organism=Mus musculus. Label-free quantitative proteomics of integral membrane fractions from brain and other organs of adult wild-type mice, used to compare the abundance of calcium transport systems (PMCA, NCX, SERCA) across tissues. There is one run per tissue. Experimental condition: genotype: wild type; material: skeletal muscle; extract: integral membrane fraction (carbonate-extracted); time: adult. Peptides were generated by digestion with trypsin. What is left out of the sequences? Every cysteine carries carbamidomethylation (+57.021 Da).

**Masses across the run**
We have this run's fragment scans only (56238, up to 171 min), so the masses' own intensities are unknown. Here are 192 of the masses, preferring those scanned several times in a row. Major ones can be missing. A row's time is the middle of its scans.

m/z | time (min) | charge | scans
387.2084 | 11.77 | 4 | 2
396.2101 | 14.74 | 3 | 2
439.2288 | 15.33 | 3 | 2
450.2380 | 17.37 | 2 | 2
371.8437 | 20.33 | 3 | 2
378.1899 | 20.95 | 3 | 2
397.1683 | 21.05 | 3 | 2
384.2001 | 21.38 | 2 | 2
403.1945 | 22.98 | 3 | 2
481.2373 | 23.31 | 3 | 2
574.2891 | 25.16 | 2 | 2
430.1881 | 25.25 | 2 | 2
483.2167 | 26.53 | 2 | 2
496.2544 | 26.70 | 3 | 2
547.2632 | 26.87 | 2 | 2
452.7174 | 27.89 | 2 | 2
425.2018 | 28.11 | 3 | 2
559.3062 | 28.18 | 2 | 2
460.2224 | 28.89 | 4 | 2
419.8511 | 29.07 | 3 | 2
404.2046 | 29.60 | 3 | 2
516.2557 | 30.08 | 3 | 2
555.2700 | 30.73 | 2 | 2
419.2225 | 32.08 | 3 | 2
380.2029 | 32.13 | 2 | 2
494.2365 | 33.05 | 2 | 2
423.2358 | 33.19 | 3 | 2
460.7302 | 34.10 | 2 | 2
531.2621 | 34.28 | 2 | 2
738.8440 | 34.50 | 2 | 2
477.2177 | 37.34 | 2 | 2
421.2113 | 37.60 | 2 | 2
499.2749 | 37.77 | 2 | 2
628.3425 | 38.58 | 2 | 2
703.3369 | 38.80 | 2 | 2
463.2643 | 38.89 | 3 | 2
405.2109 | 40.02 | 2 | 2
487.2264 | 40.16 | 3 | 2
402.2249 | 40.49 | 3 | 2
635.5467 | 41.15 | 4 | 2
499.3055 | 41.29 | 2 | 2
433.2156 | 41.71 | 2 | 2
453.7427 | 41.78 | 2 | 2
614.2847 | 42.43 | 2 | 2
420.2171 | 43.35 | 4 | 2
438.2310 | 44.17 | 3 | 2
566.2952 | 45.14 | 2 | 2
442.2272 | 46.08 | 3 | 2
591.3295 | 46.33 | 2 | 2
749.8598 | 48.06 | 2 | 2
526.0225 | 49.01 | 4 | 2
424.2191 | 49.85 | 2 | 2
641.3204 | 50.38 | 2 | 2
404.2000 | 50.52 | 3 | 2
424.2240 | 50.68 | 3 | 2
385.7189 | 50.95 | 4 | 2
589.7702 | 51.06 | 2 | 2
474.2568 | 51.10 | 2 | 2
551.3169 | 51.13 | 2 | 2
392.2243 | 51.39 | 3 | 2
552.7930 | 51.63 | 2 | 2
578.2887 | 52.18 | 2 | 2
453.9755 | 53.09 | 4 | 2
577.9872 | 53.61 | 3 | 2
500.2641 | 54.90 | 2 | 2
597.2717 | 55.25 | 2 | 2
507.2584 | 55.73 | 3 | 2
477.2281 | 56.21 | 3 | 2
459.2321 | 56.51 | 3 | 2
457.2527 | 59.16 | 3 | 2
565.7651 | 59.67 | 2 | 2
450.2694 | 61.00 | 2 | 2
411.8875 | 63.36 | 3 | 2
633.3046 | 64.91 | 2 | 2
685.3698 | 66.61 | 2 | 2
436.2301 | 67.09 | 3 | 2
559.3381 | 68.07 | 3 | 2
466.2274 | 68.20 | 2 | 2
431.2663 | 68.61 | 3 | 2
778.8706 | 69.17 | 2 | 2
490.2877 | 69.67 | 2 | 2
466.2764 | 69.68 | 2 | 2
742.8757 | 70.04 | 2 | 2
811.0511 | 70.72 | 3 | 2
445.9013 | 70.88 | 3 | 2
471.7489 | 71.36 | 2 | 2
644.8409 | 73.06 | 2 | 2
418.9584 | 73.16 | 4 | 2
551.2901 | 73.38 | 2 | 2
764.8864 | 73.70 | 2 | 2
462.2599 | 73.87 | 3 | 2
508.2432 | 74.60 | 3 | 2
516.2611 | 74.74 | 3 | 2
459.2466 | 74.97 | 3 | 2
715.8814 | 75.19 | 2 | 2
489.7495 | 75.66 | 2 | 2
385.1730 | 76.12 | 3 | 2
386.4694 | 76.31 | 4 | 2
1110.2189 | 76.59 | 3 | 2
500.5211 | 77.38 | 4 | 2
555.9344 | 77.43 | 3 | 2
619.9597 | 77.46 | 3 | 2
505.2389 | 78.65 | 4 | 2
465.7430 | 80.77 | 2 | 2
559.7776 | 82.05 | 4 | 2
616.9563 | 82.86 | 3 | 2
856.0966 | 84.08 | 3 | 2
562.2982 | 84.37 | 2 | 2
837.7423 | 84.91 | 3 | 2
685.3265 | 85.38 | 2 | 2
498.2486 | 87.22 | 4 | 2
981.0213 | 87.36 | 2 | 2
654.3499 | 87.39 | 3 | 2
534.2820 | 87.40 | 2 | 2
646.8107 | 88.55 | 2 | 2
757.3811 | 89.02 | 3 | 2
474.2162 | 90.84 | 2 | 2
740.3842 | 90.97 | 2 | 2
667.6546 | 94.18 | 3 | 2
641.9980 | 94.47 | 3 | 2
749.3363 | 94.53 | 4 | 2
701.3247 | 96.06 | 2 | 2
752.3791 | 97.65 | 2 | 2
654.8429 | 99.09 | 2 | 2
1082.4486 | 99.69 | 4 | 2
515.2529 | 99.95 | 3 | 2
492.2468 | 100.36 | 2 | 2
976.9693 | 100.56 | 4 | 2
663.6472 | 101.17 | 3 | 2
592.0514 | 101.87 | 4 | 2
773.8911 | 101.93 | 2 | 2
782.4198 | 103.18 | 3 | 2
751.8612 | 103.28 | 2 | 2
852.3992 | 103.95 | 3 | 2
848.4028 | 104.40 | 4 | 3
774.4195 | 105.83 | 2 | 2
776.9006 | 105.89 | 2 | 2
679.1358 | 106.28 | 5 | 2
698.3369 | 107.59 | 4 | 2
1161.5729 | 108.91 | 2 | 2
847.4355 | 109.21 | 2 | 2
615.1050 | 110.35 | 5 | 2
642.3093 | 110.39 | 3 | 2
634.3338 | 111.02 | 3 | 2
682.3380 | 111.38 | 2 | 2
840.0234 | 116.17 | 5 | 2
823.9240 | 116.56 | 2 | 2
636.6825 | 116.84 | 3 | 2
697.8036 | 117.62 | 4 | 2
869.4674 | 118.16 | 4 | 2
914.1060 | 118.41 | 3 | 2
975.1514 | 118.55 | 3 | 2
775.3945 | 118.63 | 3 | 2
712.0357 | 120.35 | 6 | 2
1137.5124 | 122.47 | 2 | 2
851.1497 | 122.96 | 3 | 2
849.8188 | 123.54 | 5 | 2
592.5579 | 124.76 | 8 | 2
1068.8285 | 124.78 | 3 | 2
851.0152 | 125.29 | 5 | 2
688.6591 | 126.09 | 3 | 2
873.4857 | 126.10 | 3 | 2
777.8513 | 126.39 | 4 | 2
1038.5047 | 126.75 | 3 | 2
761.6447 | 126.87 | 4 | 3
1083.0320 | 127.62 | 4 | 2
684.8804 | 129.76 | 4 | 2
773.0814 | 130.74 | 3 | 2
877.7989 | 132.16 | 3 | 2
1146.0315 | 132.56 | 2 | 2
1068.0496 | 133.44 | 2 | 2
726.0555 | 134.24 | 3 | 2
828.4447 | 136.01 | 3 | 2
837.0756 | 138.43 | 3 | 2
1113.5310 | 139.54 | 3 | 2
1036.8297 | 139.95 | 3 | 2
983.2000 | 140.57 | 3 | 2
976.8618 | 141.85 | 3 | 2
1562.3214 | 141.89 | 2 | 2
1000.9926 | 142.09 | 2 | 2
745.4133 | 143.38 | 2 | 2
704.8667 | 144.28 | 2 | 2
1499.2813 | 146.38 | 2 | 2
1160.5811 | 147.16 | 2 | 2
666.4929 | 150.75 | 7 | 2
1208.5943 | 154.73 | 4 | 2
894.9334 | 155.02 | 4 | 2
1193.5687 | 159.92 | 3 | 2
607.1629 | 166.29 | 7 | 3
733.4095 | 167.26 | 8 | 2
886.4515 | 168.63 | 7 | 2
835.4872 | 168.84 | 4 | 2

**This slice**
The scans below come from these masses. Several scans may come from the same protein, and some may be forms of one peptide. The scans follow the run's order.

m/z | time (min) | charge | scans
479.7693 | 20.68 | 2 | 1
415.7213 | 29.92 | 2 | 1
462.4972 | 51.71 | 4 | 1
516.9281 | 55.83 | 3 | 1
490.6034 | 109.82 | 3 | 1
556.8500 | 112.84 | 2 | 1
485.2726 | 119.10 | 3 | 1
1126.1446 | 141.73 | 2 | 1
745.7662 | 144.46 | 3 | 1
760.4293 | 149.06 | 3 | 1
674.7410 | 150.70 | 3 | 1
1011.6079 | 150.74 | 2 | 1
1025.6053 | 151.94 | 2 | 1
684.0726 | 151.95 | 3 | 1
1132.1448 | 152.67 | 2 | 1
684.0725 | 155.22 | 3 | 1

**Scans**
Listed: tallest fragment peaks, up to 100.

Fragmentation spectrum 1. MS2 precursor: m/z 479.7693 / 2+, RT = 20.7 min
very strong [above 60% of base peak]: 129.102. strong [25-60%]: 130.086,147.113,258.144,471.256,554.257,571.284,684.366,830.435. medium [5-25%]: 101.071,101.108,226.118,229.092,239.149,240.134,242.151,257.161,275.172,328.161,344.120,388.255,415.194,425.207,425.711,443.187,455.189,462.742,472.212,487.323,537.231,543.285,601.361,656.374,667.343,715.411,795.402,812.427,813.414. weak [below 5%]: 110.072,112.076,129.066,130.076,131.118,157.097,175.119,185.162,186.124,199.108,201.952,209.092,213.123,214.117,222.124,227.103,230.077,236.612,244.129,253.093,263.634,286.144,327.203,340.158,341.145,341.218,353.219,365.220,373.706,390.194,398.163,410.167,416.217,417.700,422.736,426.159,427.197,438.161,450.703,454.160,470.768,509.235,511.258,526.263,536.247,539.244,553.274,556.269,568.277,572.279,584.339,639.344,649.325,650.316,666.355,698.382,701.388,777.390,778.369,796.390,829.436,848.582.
Sequences that fit: {"KDNNVLQK": "99%"}
Protein: NADH-ubiquinone oxidoreductase chain 4 (Mtnd4, P03911)
Identified fragments: 101.071 is imm Q, 101.108 is a1+, 129.102 is y1-H2O+, 130.086 is y1-NH3+, 147.113 is y1+, 186.124 is internal NV-CO, 214.117 is internal NV, 226.118 is b2-H2O+, 227.103 is b2-NH3+, 229.092 is internal NN, 230.077 is internal DN, 236.612 is b4++, 242.151 is internal LQ, 244.129 is b2+, 257.161 is y2-H2O+, 258.144 is y2-NH3+, 275.172 is y2+, 286.144 is b5++, 327.203 is internal NVL, 328.161 is internal NNV, 340.158 is b3-H2O+, 341.145 is b3-NH3+, 341.218 is internal VLQ, 344.120 is internal DNN, 388.255 is y3+, 443.187 is internal DNNV, 455.189 is b4-NH3+, 470.768 is precursor-H2O++, 471.256 is precursor-NH3++, 472.212 is b4+, 487.323 is y4+, 543.285 is a5+, 553.274 is b5-H2O+, 554.257 is b5-NH3+, 571.284 is b5+, 584.339 is y5-NH3+, 601.361 is y5+, 656.374 is a6+, 666.355 is b6-H2O+, 667.343 is b6-NH3+, 684.366 is b6+, 698.382 is y6-NH3+, 715.411 is y6+, 795.402 is b7-NH3+, 812.427 is b7+, 813.414 is y7-NH3+, 830.435 is y7+

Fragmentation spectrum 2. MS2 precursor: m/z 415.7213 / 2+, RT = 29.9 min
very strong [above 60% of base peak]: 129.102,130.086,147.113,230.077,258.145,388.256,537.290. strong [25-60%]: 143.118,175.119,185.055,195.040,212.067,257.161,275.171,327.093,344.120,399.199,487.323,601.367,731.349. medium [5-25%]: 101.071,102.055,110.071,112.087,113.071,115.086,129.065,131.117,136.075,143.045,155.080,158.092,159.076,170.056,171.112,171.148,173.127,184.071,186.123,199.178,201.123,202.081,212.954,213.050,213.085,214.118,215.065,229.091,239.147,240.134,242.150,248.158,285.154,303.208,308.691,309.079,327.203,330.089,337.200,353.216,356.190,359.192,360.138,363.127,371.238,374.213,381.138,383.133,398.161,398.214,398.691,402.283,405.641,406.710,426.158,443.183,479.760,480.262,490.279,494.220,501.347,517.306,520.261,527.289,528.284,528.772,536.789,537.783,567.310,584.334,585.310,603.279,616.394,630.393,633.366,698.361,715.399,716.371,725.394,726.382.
Compared with scan 1, the neutral mass is about 128.10 Da lighter. The peaks in common include scan 1's y1+, y2+, y3+, y4+ and y5+. Moved by the same mass: that scan's b4+ to 344.120 (b3+ here), b5+ to 443.183 (b4+ here).
Sequences that fit: {"DNNVLQK": "99%"}
Protein: NADH-ubiquinone oxidoreductase chain 4 (Mtnd4, P03911)
Identified fragments: 101.071 is imm Q, 129.102 is y1-H2O+, 130.086 is y1-NH3+, 147.113 is y1+, 202.081 is a2+, 212.067 is b2-H2O+, 213.050 is b2-NH3+, 230.077 is b2+, 257.161 is y2-H2O+, 258.145 is y2-NH3+, 275.171 is y2+, 327.093 is b3-NH3+, 327.203 is internal NVL, 344.120 is b3+, 388.256 is y3+, 426.158 is b4-NH3+, 443.183 is b4+, 487.323 is y4+, 584.334 is y5-NH3+, 601.367 is y5+

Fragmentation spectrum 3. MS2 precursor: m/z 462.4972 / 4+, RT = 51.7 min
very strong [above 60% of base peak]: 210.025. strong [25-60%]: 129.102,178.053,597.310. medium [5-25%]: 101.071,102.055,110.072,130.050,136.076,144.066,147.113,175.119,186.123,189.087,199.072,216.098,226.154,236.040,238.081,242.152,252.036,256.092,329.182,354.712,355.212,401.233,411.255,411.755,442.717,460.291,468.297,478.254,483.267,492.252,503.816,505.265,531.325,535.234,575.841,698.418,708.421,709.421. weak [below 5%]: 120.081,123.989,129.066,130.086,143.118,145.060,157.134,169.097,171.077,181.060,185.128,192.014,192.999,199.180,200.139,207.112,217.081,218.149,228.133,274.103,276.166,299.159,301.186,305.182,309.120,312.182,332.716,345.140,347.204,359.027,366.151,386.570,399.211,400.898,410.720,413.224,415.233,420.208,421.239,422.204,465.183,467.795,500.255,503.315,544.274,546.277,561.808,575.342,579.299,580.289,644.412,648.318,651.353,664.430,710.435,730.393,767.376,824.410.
Sequences that fit: {"GKLTNHMINLQPSHTR": "90%"}
Protein: NADH-ubiquinone oxidoreductase chain 4 (Mtnd4, P03911)
Identified fragments: 101.071 is imm Q, 110.072 is imm H, 169.097 is b2-NH3+, 175.119 is y1+, 186.123 is b2+, 276.166 is y2+, 299.159 is y5++, 410.720 is y7-H2O++, 413.224 is y3+, 500.255 is y4+, 505.265 is b9++, 561.808 is b10++, 579.299 is y5-H2O+, 580.289 is y5-NH3+, 597.310 is y5+, 651.353 is b6+

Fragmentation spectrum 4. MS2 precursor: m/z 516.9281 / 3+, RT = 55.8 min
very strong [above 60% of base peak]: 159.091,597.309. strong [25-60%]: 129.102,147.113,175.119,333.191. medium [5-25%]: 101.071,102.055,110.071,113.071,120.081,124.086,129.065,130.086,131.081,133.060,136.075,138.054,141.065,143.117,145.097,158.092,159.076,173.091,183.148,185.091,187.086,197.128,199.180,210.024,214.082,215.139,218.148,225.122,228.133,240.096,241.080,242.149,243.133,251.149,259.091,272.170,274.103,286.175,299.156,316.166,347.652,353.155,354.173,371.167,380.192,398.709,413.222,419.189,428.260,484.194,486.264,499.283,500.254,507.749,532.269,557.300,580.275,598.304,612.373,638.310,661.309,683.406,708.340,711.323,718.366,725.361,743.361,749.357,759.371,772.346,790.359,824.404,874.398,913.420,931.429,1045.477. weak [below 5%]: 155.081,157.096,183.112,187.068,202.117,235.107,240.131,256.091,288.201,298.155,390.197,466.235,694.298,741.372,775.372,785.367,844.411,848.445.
Compared with scan 3, this peptide measures about 298.20 Da lighter. Recurring here: scan 3's y1+, y3+, y4+, y5+ and y5++. Shifted by that mass: that scan's b6+ to 353.155 (b3+ here).
Sequences that fit: {"TNHMINLQPSHTR": "99%"}
Protein: NADH-ubiquinone oxidoreductase chain 4 (Mtnd4, P03911)
Identified fragments: 101.071 is imm Q, 110.071 is imm H, 158.092 is y1-NH3+, 175.119 is y1+, 299.156 is y5++, 347.652 is b6-NH3++, 353.155 is b3+, 413.222 is y3+, 484.194 is b4+, 500.254 is y4+, 580.275 is y5-NH3+, 597.309 is y5+, 694.298 is b6-NH3+, 708.340 is y6-NH3+, 711.323 is b6+, 725.361 is y6+, 824.404 is b7+

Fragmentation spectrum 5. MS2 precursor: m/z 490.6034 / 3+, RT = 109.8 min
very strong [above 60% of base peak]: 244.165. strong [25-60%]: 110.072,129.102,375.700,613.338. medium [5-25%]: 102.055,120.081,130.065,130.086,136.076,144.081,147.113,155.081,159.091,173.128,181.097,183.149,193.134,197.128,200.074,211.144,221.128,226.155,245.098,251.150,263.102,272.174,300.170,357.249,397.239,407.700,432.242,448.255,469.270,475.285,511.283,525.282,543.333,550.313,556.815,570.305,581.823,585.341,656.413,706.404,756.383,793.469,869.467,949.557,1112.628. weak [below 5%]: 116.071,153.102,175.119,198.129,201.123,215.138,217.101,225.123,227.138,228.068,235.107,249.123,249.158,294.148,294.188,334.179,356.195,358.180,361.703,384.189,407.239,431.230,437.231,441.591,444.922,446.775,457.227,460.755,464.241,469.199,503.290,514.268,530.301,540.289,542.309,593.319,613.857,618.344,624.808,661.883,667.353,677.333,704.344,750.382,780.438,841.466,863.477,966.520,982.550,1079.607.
Sequences that fit: {"M(+15.99)PLYGVHLWLPK": "99%"}
Protein: NADH-ubiquinone oxidoreductase chain 4 (Mtnd4, P03911)
Identified fragments: 110.072 is imm H, 129.102 is y1-H2O+, 130.086 is y1-NH3+, 136.076 is imm Y, 147.113 is y1+, 159.091 is imm W, 181.097 is b2-CH4SO+, 217.101 is a2+, 226.155 is y2-H2O+, 227.138 is y2-NH3+, 244.165 is y2+, 245.098 is b2+, 334.179 is internal LYG, 357.249 is y3+, 358.180 is b3+, 397.239 is y6++, 407.239 is internal GVHL, 407.700 is b7++, 431.230 is internal PLYG, 437.231 is internal HLW, 441.591 is y11+++, 446.775 is y7++, 464.241 is b8++, 469.270 is precursor-CH4SO+++, 475.285 is y8++, 514.268 is b5-CH4SO+, 530.301 is internal PLYGV, 543.333 is y4+, 550.313 is internal HLWL, 556.815 is y9++, 613.338 is b6-CH4SO+, 656.413 is y5+, 661.883 is y11++, 667.353 is internal PLYGVH, 677.333 is b6+, 793.469 is y6+, 863.477 is b8-CH4SO+, 949.557 is y8+, 1112.628 is y9+

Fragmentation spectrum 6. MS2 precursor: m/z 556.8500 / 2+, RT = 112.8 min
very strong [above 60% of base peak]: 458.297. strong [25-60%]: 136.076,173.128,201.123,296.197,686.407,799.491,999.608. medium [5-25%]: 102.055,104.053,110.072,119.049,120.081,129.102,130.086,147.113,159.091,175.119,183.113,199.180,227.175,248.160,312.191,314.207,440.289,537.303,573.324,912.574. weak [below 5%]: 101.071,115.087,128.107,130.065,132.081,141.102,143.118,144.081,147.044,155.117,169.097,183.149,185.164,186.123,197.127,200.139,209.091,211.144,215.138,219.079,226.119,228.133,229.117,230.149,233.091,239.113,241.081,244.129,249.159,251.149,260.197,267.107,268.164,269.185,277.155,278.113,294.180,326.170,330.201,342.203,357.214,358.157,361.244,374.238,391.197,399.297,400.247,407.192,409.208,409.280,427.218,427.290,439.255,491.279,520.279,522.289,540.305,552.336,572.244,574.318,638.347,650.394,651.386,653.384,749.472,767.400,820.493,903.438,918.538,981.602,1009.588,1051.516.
Sequences that fit: {"ISIILDPLTK": "99%"}
Protein: NADH-ubiquinone oxidoreductase chain 4 (Mtnd4, P03911)
Identified fragments: 129.102 is y1-H2O+, 130.086 is y1-NH3+, 147.113 is y1+, 173.128 is a2+, 183.113 is b2-H2O+, 183.149 is internal PL-CO, 197.127 is internal LT-H2O, 199.180 is internal II-CO, 201.123 is b2+, 211.144 is internal PL, 215.138 is internal LT, 227.175 is internal II, 229.117 is internal LD, 230.149 is y2-H2O+, 248.160 is y2+, 294.180 is internal PLT-H2O, 296.197 is b3-H2O+, 312.191 is internal PLT, 314.207 is b3+, 326.170 is internal LDP, 342.203 is internal ILD, 361.244 is y3+, 399.297 is a4+, 400.247 is y7++, 409.280 is b4-H2O+, 427.218 is internal DPLT, 427.290 is b4+, 439.255 is internal ILDP, 440.289 is y4-H2O+, 458.297 is y4+, 573.324 is y5+, 686.407 is y6+, 799.491 is y7+, 912.574 is y8+, 981.602 is y9-H2O+, 999.608 is y9+

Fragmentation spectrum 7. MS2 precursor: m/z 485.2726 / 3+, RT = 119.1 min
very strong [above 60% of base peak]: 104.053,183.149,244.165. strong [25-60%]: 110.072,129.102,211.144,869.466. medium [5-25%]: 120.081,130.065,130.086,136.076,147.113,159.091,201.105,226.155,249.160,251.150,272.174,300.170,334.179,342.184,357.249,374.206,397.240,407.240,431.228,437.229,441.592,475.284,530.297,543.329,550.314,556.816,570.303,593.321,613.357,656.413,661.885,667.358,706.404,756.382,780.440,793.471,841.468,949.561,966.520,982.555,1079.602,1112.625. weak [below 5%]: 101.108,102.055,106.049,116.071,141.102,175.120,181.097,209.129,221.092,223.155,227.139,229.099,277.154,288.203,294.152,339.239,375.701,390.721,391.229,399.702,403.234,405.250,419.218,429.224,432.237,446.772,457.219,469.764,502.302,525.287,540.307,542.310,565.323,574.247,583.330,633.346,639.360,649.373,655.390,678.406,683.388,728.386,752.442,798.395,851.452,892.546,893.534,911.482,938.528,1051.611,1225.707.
Against scan 5, the neutral mass is about 15.99 Da lighter. Recurring here: scan 5's y6++, y7++, y8+, y8++, y9+, y9++, y11++ and y11+++. Shifted by that mass, divided by the ion's charge: scan 5's b2+ to 229.099, b3+ to 342.184, b7++ to 399.702.
Sequences that fit: {"MPLYGVHLWLPK": "99%"}
Protein: NADH-ubiquinone oxidoreductase chain 4 (Mtnd4, P03911)
Identified fragments: 101.108 is imm K, 104.053 is imm M, 110.072 is imm H, 129.102 is y1-H2O+, 130.086 is y1-NH3+, 136.076 is imm Y, 147.113 is y1+, 159.091 is imm W, 183.149 is internal PL-CO, 201.105 is a2+, 211.144 is internal PL, 221.092 is internal YG, 223.155 is internal HL-CO, 226.155 is y2-H2O+, 227.139 is y2-NH3+, 229.099 is b2+, 244.165 is y2+, 249.160 is internal LY-CO, 251.150 is internal HL, 272.174 is internal LW-CO, 277.154 is internal LY, 300.170 is internal LW, 339.239 is y3-H2O+, 342.184 is b3+, 357.249 is y3+, 374.206 is internal PLY, 397.240 is y6++, 399.702 is b7++, 407.240 is internal GVHL, 431.228 is internal PLYG, 437.229 is internal HLW, 441.592 is y11+++, 446.772 is y7++, 457.219 is internal YGVH, 475.284 is y8++, 530.297 is internal PLYGV, 543.329 is y4+, 550.314 is internal HLWL, 556.816 is y9++, 613.357 is y10++, 656.413 is y5+, 661.885 is y11++, 667.358 is internal PLYGVH, 793.471 is y6+, 798.395 is b7+, 892.546 is y7+, 911.482 is b8+, 949.561 is y8+, 1112.625 is y9+, 1225.707 is y10+

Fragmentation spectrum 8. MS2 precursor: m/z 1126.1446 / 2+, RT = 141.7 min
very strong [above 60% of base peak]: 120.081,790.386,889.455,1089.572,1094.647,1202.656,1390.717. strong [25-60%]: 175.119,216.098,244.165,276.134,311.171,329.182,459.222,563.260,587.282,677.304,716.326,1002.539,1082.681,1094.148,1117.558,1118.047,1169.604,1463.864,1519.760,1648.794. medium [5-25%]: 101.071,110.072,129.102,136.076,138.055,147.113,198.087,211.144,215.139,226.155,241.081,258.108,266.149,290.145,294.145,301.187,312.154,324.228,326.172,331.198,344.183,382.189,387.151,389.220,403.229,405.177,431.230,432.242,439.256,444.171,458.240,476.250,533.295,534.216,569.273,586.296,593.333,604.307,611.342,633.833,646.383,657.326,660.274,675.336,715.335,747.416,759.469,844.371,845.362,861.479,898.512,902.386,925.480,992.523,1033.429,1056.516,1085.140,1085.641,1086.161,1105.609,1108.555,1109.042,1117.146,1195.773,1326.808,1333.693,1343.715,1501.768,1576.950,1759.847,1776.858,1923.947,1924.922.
Sequences that fit: {"ELTLM(+15.99)ALHMIPLILLTTSPK": "99%"}
Protein: NADH-ubiquinone oxidoreductase chain 4 (Mtnd4, P03911)
Identified fragments: 110.072 is imm H, 129.102 is y1-H2O+, 147.113 is y1+, 215.139 is a2+, 226.155 is y2-H2O+, 244.165 is y2+, 326.172 is b3-H2O+, 331.198 is y3+, 344.183 is b3+, 432.242 is y4+, 439.256 is b4-H2O+, 533.295 is y5+, 586.296 is b5-H2O+, 604.307 is b5+, 611.342 is b6-CH4SO+, 633.833 is b11++, 646.383 is y6+, 657.326 is b6-H2O+, 675.336 is b6+, 861.479 is b8-CH4SO+, 925.480 is b8+, 992.523 is b9-CH4SO+, 1056.516 is b9+, 1082.681 is y10+, 1094.148 is precursor-CH4SO++, 1094.647 is precursor-CH4SO++ isotope, 1105.609 is b10-CH4SO+, 1117.146 is precursor-H2O++, 1169.604 is b10+, 1195.773 is y11+, 1202.656 is b11-CH4SO+, 1326.808 is y12+, 1463.864 is y13+, 1576.950 is y14+

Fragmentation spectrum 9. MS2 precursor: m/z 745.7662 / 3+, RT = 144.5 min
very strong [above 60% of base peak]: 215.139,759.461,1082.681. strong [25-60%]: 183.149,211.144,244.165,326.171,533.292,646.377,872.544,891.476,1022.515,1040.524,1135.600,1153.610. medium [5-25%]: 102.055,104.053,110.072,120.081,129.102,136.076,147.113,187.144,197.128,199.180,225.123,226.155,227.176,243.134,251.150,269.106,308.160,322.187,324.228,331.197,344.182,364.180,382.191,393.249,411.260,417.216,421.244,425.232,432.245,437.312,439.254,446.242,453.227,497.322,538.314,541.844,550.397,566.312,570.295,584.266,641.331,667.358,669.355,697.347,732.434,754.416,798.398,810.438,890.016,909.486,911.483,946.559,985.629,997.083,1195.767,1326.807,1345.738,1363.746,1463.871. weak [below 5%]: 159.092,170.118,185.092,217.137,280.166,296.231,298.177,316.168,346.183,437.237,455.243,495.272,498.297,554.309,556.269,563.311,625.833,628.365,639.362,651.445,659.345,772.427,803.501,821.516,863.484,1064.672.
Relative to scan 8, the neutral mass is about 16.00 Da lighter. The peaks in common include that scan's y3+, y4+, y5+, y6+, y10+, y11+, y12+ and y13+. Moved by the same mass, divided by the ion's charge: scan 8's b6+ to 659.345, b8+ to 909.486, b9+ to 1040.524, b10+ to 1153.610, b11++ to 625.833.
Sequences that fit: {"ELTLMALHMIPLILLTTSPK": "99%"}
Protein: NADH-ubiquinone oxidoreductase chain 4 (Mtnd4, P03911)
Identified fragments: 102.055 is a1+, 104.053 is imm M, 110.072 is imm H, 129.102 is y1-H2O+, 147.113 is y1+, 183.149 is internal IP-CO, 185.092 is internal SP, 199.180 is internal LI-CO, 211.144 is internal IP, 215.139 is a2+, 225.123 is b2-H2O+, 226.155 is y2-H2O+, 227.176 is internal LI, 243.134 is b2+, 244.165 is y2+, 251.150 is internal LH, 269.106 is internal HM, 316.168 is internal LMA, 322.187 is internal ALH, 324.228 is internal IPL, 326.171 is b3-H2O+, 331.197 is y3+, 344.182 is b3+, 382.191 is internal LHM, 417.216 is internal TLMA, 432.245 is y4+, 437.312 is internal IPLI, 439.254 is b4-H2O+, 446.242 is b8-H2O++, 453.227 is internal MALH, 455.243 is b8++, 495.272 is internal LHMI, 533.292 is y5+, 541.844 is y10++, 550.397 is internal PLILL, 570.295 is b5-H2O+, 625.833 is b11++, 628.365 is y6-H2O+, 641.331 is b6-H2O+, 646.377 is y6+, 651.445 is internal PLILLT, 659.345 is b6+, 732.434 is y13++, 754.416 is b7-H2O+, 759.461 is y7+, 772.427 is b7+, 872.544 is y8+, 890.016 is y16++, 891.476 is b8-H2O+, 909.486 is b8+, 946.559 is y17++, 985.629 is y9+, 997.083 is y18++, 1022.515 is b9-H2O+, 1040.524 is b9+, 1064.672 is y10-H2O+, 1082.681 is y10+, 1135.600 is b10-H2O+, 1153.610 is b10+, 1195.767 is y11+, 1326.807 is y12+, 1345.738 is b12-H2O+, 1363.746 is b12+, 1463.871 is y13+

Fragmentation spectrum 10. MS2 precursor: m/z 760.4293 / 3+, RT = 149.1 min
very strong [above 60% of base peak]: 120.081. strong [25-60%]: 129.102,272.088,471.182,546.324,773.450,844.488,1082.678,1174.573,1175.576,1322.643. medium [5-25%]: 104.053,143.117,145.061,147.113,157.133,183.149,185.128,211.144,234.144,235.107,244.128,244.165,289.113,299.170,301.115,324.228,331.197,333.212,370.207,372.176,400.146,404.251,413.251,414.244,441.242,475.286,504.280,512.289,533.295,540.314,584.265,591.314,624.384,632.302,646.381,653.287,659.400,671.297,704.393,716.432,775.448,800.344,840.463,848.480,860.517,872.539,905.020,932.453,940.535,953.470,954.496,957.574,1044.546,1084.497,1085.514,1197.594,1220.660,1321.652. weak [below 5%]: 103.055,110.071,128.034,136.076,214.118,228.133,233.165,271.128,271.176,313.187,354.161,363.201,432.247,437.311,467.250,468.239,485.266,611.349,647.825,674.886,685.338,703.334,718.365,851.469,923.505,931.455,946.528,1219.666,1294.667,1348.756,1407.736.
Compared with scan 8, the neutral mass is about 27.99 Da heavier. Recurring here: scan 8's y1+, y2+, y3+, y4+, y5+, y6+ and y10+. Moved by the same mass: scan 8's b3+ to 372.176, b5+ to 632.302, b6+ to 703.334, b8+ to 953.470, b9+ to 1084.497.
Sequences that fit: {"(+27.99)-ELTLM(+15.99)ALHMIPLILLTTSPK": "85%"}
Protein: NADH-ubiquinone oxidoreductase chain 4 (Mtnd4, P03911)
Identified fragments: 104.053 is imm M, 110.071 is imm H, 129.102 is y1-H2O+, 147.113 is y1+, 244.165 is y2+, 271.128 is b2+, 313.187 is y3-H2O+, 331.197 is y3+, 354.161 is b3-H2O+, 372.176 is b3+, 432.247 is y4+, 467.250 is b4-H2O+, 468.239 is b8-H2O++, 485.266 is b4+, 533.295 is y5+, 632.302 is b5+, 646.381 is y6+, 647.825 is b11++, 703.334 is b6+, 872.539 is y8+, 953.470 is b8+, 1082.678 is y10+, 1084.497 is b9+, 1197.594 is b10+, 1294.667 is b11+, 1407.736 is b12+

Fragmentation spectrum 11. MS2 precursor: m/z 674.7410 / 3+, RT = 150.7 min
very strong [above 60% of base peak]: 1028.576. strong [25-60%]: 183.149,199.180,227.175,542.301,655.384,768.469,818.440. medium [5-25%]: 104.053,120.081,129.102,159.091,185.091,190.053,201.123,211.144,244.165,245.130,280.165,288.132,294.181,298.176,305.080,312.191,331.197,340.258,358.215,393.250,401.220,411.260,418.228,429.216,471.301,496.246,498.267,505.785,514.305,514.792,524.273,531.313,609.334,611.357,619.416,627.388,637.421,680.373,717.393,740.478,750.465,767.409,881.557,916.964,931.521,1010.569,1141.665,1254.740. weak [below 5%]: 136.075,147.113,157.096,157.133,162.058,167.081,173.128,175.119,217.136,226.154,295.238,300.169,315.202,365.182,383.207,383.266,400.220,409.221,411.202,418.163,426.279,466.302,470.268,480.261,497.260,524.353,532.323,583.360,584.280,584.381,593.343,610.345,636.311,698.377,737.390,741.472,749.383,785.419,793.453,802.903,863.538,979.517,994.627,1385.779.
Sequences that fit: {"IILPSLMLLPLTWLSSPK": "99%"}
Protein: NADH-ubiquinone oxidoreductase chain 4 (Mtnd4, P03911)
Identified fragments: 104.053 is imm M, 129.102 is y1-H2O+, 147.113 is y1+, 157.096 is y3-H2O++, 159.091 is imm W, 167.081 is internal PS-H2O, 173.128 is internal SL-CO, 183.149 is internal LP-CO, 185.091 is internal PS, 199.180 is a2+, 201.123 is internal SL, 211.144 is internal LP, 217.136 is internal LM-CO, 226.154 is y2-H2O+, 227.175 is b2+, 244.165 is y2+, 245.130 is internal LM, 280.165 is internal LPS-H2O, 288.132 is internal TW, 294.181 is internal PLT-H2O, 298.176 is internal LPS, 300.169 is internal WL, 312.191 is internal PLT, 331.197 is y3+, 340.258 is b3+, 358.215 is internal LML, 383.207 is internal LTW-H2O, 400.220 is y4-H2O+, 401.220 is internal LTW, 411.260 is internal ILPS, 418.228 is y4+, 429.216 is internal PSLM, 471.301 is internal LMLL, 498.267 is internal PLTW, 505.785 is y9-H2O++, 514.305 is internal LTWL, 514.792 is y9++, 531.313 is y5+, 542.301 is internal PSLML, 611.357 is internal PLTWL, 619.416 is b6-H2O+, 637.421 is b6+, 655.384 is internal PSLMLL, 717.393 is y6+, 740.478 is a7+, 750.465 is b7-H2O+, 768.469 is b7+, 793.453 is y14++, 818.440 is y7+, 863.538 is b8-H2O+, 881.557 is b8+, 931.521 is y8+, 994.627 is b9+, 1010.569 is y9-H2O+, 1028.576 is y9+, 1141.665 is y10+, 1254.740 is y11+, 1385.779 is y12+

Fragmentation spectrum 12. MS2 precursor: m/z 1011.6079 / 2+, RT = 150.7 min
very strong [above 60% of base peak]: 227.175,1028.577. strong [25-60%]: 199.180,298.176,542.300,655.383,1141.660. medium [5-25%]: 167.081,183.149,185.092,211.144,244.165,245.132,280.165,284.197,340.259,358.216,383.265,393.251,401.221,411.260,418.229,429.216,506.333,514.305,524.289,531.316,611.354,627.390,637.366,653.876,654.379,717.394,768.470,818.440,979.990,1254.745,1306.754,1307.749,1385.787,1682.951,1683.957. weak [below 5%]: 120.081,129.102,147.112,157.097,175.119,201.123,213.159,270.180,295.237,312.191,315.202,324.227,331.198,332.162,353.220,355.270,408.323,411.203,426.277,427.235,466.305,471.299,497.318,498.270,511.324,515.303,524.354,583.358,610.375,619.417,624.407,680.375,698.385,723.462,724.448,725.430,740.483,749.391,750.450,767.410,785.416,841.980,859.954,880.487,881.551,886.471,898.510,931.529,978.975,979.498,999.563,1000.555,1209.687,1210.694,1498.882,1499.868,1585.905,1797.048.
Same neutral mass as scan 11, in a different charge state and at about the same time. Recurring here: that scan's y5+, y6+, y7+, y8+, y9+, y10+, y11+ and y12+.
Sequences that fit: {"IILPSLMLLPLTWLSSPK": "99%"}
Protein: NADH-ubiquinone oxidoreductase chain 4 (Mtnd4, P03911)
Identified fragments: 129.102 is y1-H2O+, 147.112 is y1+, 157.097 is internal PS-CO, 167.081 is internal PS-H2O, 183.149 is internal LP-CO, 185.092 is internal PS, 199.180 is a2+, 201.123 is internal SL, 211.144 is internal LP, 227.175 is b2+, 244.165 is y2+, 245.132 is internal LM, 280.165 is internal LPS-H2O, 298.176 is internal LPS, 312.191 is internal PLT, 324.227 is internal ILP, 331.198 is y3+, 332.162 is internal SLM, 340.259 is b3+, 358.216 is internal LML, 401.221 is internal LTW, 411.260 is internal ILPS, 418.229 is y4+, 429.216 is internal PSLM, 471.299 is internal LMLL, 498.270 is internal PLTW, 506.333 is b5-H2O+, 514.305 is internal LTWL, 531.316 is y5+, 542.300 is internal PSLML, 611.354 is internal PLTWL, 619.417 is b6-H2O+, 655.383 is internal PSLMLL, 698.385 is internal PLTWLS, 717.394 is y6+, 750.450 is b7-H2O+, 768.470 is b7+, 818.440 is y7+, 841.980 is y15++, 881.551 is b8+, 931.529 is y8+, 1028.577 is y9+, 1141.660 is y10+, 1254.745 is y11+, 1385.787 is y12+, 1498.882 is y13+, 1585.905 is y14+, 1682.951 is y15+, 1683.957 is y15+ isotope
Likely interfering peptide: IVAVIGAVVDVQFDEGLPPILNALEVQGR [z=3] - 175.119 is y1+, 213.159 is b2+, 284.197 is b3+, 383.265 is b4+, 624.407 is b7+, 886.471 is y8+, 999.563 is y9+, 1209.687 is y11+, 1306.754 is y12+

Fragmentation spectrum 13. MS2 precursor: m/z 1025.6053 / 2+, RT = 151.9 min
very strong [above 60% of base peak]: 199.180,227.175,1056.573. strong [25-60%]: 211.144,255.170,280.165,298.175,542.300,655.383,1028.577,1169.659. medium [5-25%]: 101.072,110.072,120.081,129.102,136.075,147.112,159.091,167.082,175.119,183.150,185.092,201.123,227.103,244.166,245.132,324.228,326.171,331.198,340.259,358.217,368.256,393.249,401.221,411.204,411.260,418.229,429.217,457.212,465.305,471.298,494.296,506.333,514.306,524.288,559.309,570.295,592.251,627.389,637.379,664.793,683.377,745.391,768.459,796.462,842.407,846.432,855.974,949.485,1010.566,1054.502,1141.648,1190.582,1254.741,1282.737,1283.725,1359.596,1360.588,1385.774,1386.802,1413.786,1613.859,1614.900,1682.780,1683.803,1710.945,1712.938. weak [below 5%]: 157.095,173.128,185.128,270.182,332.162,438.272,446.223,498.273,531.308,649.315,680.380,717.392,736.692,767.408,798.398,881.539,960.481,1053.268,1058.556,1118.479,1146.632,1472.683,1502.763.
Relative to scan 12, this peptide measures about 27.99 Da heavier. Shared peaks include that scan's b2+, b3+, b7+, b8+, y1+, y2+ and y3+. Moved by the same mass: scan 12's y4+ to 446.223, y5+ to 559.309, y6+ to 745.391, y7+ to 846.432, y9+ to 1056.573.
Sequences that fit: {"IILPSLMLLPLTWLS(+27.99)SPK": "75%", "IILPSLMLLPLT(+27.99)WLSSPK": "10%"}
Protein: NADH-ubiquinone oxidoreductase chain 4 (Mtnd4, P03911)
Identified fragments (best match): 129.102 is y1-H2O+, 147.112 is y1+, 159.091 is imm W, 199.180 is a2+, 227.175 is b2+, 244.166 is y2+, 280.165 is internal LPS-H2O, 298.175 is internal LPS, 324.228 is internal ILP, 331.198 is y3+, 332.162 is internal SLM, 340.259 is b3+, 358.217 is internal LML, 411.260 is internal ILPS, 429.217 is internal PSLM, 446.223 is y4+, 471.298 is internal LMLL, 498.273 is internal PLTW, 506.333 is b5-H2O+, 542.300 is internal PSLML, 559.309 is y5+, 655.383 is internal PSLMLL, 745.391 is y6+, 768.459 is b7+, 846.432 is y7+, 855.974 is y15++, 881.539 is b8+, 1056.573 is y9+, 1169.659 is y10+, 1282.737 is y11+, 1413.786 is y12+, 1710.945 is y15+

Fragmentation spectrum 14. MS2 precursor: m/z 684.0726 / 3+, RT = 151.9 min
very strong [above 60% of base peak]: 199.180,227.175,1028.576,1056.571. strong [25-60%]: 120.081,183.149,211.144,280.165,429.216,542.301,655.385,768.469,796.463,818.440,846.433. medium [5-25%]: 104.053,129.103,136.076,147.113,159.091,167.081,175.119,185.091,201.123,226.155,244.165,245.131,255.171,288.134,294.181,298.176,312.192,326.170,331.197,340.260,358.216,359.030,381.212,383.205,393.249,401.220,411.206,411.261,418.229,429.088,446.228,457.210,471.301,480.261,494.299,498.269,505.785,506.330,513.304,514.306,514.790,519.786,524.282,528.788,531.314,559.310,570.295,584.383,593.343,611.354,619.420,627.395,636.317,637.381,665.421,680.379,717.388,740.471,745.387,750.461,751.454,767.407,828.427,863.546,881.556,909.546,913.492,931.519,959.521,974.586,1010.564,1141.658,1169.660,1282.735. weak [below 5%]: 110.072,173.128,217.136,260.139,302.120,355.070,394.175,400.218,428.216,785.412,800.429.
Compared with scan 12, the neutral mass is about 27.99 Da heavier. Recurring here: that scan's b7+, b8+, y1+, y2+, y3+, y4+, y5+ and y6+. Moved by the same mass: that scan's y7+ to 846.433, y8+ to 959.521, y9+ to 1056.571, y10+ to 1169.660, y11+ to 1282.735.
Sequences that fit: {"IILPSLMLLPLT(+27.99)WLSSPK": "70%"}
Protein: NADH-ubiquinone oxidoreductase chain 4 (Mtnd4, P03911), if the peptide is right
Identified fragments: 104.053 is imm M, 129.103 is y1-H2O+, 147.113 is y1+, 159.091 is imm W, 199.180 is a2+, 226.155 is y2-H2O+, 227.175 is b2+, 244.165 is y2+, 280.165 is internal LPS-H2O, 298.176 is internal LPS, 331.197 is y3+, 340.260 is b3+, 358.216 is internal LML, 400.218 is y4-H2O+, 411.206 is internal LT(+27.99)W-H2O, 411.261 is internal ILPS, 418.229 is y4+, 429.216 is internal LT(+27.99)W, 471.301 is internal LMLL, 480.261 is y8++, 506.330 is b5-H2O+, 513.304 is y5-H2O+, 519.786 is y9-H2O++, 528.788 is y9++, 531.314 is y5+, 542.301 is internal LT(+27.99)WL, 619.420 is b6-H2O+, 655.385 is internal PSLMLL, 717.388 is y6+, 740.471 is a7+, 750.461 is b7-H2O+, 768.469 is b7+, 828.427 is y7-H2O+, 846.433 is y7+, 863.546 is b8-H2O+, 881.556 is b8+, 959.521 is y8+, 1056.571 is y9+, 1169.660 is y10+, 1282.735 is y11+

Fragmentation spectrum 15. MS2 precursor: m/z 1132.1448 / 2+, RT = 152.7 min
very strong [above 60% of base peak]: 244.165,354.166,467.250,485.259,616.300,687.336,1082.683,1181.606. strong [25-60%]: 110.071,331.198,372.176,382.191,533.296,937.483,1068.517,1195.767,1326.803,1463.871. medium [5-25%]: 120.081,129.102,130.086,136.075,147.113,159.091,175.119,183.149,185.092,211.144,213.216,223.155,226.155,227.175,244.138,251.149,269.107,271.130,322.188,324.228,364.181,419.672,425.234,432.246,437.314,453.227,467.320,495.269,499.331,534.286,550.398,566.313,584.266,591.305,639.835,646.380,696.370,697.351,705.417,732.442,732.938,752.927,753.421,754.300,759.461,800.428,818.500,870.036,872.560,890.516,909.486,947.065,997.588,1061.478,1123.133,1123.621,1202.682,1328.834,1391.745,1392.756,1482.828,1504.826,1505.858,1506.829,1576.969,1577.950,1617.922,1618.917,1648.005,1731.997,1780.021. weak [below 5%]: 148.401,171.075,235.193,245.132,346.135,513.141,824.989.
Compared with scan 10, the neutral mass is about 15.99 Da lighter. Recurring here: that scan's b4+, y1+, y2+, y3+, y4+, y5+, y6+ and y10+. Shifted by that mass: scan 10's b5+ to 616.300, b6+ to 687.336, b8+ to 937.483, b9+ to 1068.517, b10+ to 1181.606.
Sequences that fit: {"(+27.99)-ELTLMALHMIPLILLTTSPK": "90%"}
Protein: NADH-ubiquinone oxidoreductase chain 4 (Mtnd4, P03911)
Identified fragments: 110.071 is imm H, 129.102 is y1-H2O+, 130.086 is y1-NH3+, 147.113 is y1+, 183.149 is internal IP-CO, 185.092 is internal SP, 211.144 is internal IP, 223.155 is internal LH-CO, 226.155 is y2-H2O+, 227.175 is internal LI, 244.165 is y2+, 245.132 is internal LM, 251.149 is internal LH, 269.107 is internal HM, 271.130 is b2+, 322.188 is internal ALH, 324.228 is internal IPL, 331.198 is y3+, 354.166 is b3-H2O+, 372.176 is b3+, 382.191 is internal LHM, 432.246 is y4+, 437.314 is internal IPLI, 453.227 is internal MALH, 467.250 is b4-H2O+, 485.259 is b4+, 533.296 is y5+, 550.398 is internal PLILL, 591.305 is b10++, 616.300 is b5+, 639.835 is b11++, 646.380 is y6+, 687.336 is b6+, 696.370 is b12++, 732.442 is y13++, 732.938 is y13++ isotope, 752.927 is b13++, 759.461 is y7+, 800.428 is b7+, 872.560 is y8+, 909.486 is a8+, 937.483 is b8+, 1068.517 is b9+, 1082.683 is y10+, 1123.133 is precursor-H2O++, 1123.621 is precursor-NH3++, 1181.606 is b10+, 1195.767 is y11+, 1326.803 is y12+, 1391.745 is b12+, 1463.871 is y13+, 1504.826 is b13+, 1576.969 is y14+, 1617.922 is b14+, 1618.917 is b14+ isotope, 1648.005 is y15+

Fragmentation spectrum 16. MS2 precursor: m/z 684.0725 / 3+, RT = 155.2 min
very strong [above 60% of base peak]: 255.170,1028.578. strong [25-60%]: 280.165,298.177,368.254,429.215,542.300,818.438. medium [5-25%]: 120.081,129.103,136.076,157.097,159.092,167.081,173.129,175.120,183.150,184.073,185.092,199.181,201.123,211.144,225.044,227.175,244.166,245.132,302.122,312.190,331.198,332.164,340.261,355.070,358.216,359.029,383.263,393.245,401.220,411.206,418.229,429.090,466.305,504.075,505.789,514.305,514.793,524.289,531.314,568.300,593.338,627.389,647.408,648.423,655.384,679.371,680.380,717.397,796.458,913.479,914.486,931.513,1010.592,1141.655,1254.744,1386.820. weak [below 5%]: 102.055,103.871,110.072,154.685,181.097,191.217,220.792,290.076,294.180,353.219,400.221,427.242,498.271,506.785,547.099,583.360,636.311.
Against scan 12, the neutral mass is about 27.99 Da heavier. Shared peaks include that scan's y3+, y4+, y5+, y6+, y7+, y9+, y10+ and y11+. Moved by the same mass: scan 12's b2+ to 255.170, b3+ to 368.254, b7+ to 796.458.
Sequences that fit: {"(+27.99)-IILPSLMLLPLTWLSSPK": "85%"}
Protein: NADH-ubiquinone oxidoreductase chain 4 (Mtnd4, P03911)
Identified fragments: 129.103 is y1-H2O+, 157.097 is y3-H2O++, 159.092 is imm W, 167.081 is internal PS-H2O, 173.129 is internal SL-CO, 183.150 is internal LP-CO, 185.092 is internal PS, 201.123 is internal SL, 211.144 is internal LP, 227.175 is a2+, 244.166 is y2+, 245.132 is internal LM, 255.170 is b2+, 280.165 is internal LPS-H2O, 294.180 is internal PLT-H2O, 298.177 is internal LPS, 312.190 is internal PLT, 331.198 is y3+, 332.164 is internal SLM, 340.261 is a3+, 358.216 is internal LML, 368.254 is b3+, 400.221 is y4-H2O+, 401.220 is internal LTW, 418.229 is y4+, 429.215 is internal PSLM, 498.271 is internal PLTW, 505.789 is y9-H2O++, 514.305 is internal LTWL, 514.793 is y9++, 531.314 is y5+, 542.300 is internal PSLML, 647.408 is b6-H2O+, 655.384 is internal PSLMLL, 717.397 is y6+, 796.458 is b7+, 818.438 is y7+, 1028.578 is y9+, 1141.655 is y10+, 1254.744 is y11+

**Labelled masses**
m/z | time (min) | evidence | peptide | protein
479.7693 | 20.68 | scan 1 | KDNNVLQK | Mtnd4
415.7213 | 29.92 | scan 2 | DNNVLQK | Mtnd4
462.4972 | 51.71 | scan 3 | GKLTNHMINLQPSHTR | Mtnd4
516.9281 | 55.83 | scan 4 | TNHMINLQPSHTR | Mtnd4
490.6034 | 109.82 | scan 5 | M(+15.99)PLYGVHLWLPK | Mtnd4
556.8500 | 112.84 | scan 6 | ISIILDPLTK | Mtnd4
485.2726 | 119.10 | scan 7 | MPLYGVHLWLPK | Mtnd4
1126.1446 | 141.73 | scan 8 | ELTLM(+15.99)ALHMIPLILLTTSPK | Mtnd4
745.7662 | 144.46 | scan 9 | ELTLMALHMIPLILLTTSPK | Mtnd4
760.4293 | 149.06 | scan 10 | (+27.99)-ELTLM(+15.99)ALHMIPLILLTTSPK | Mtnd4
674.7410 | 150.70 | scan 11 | IILPSLMLLPLTWLSSPK | Mtnd4
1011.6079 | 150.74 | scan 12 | IILPSLMLLPLTWLSSPK | Mtnd4
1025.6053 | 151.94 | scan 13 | IILPSLMLLPLTWLS(+27.99)SPK (site uncertain) | Mtnd4
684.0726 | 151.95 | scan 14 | IILPSLMLLPLT(+27.99)WLSSPK (uncertain) | Mtnd4, if the peptide is right
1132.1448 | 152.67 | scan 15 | (+27.99)-ELTLMALHMIPLILLTTSPK | Mtnd4
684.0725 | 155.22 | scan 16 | (+27.99)-IILPSLMLLPLTWLSSPK | Mtnd4

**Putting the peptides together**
- Scans 1, 2, 3, 4, 5, 6, 7, 8, 9, 10, 11, 12, 13, 15 and 16: 8 peptides of NADH-ubiquinone oxidoreductase chain 4 (Mtnd4, P03911). These scans cover residues 4-21, 86-93, 207-218, 246-255 and 417-452 of its 459 residues. Scan 14 may belong here too.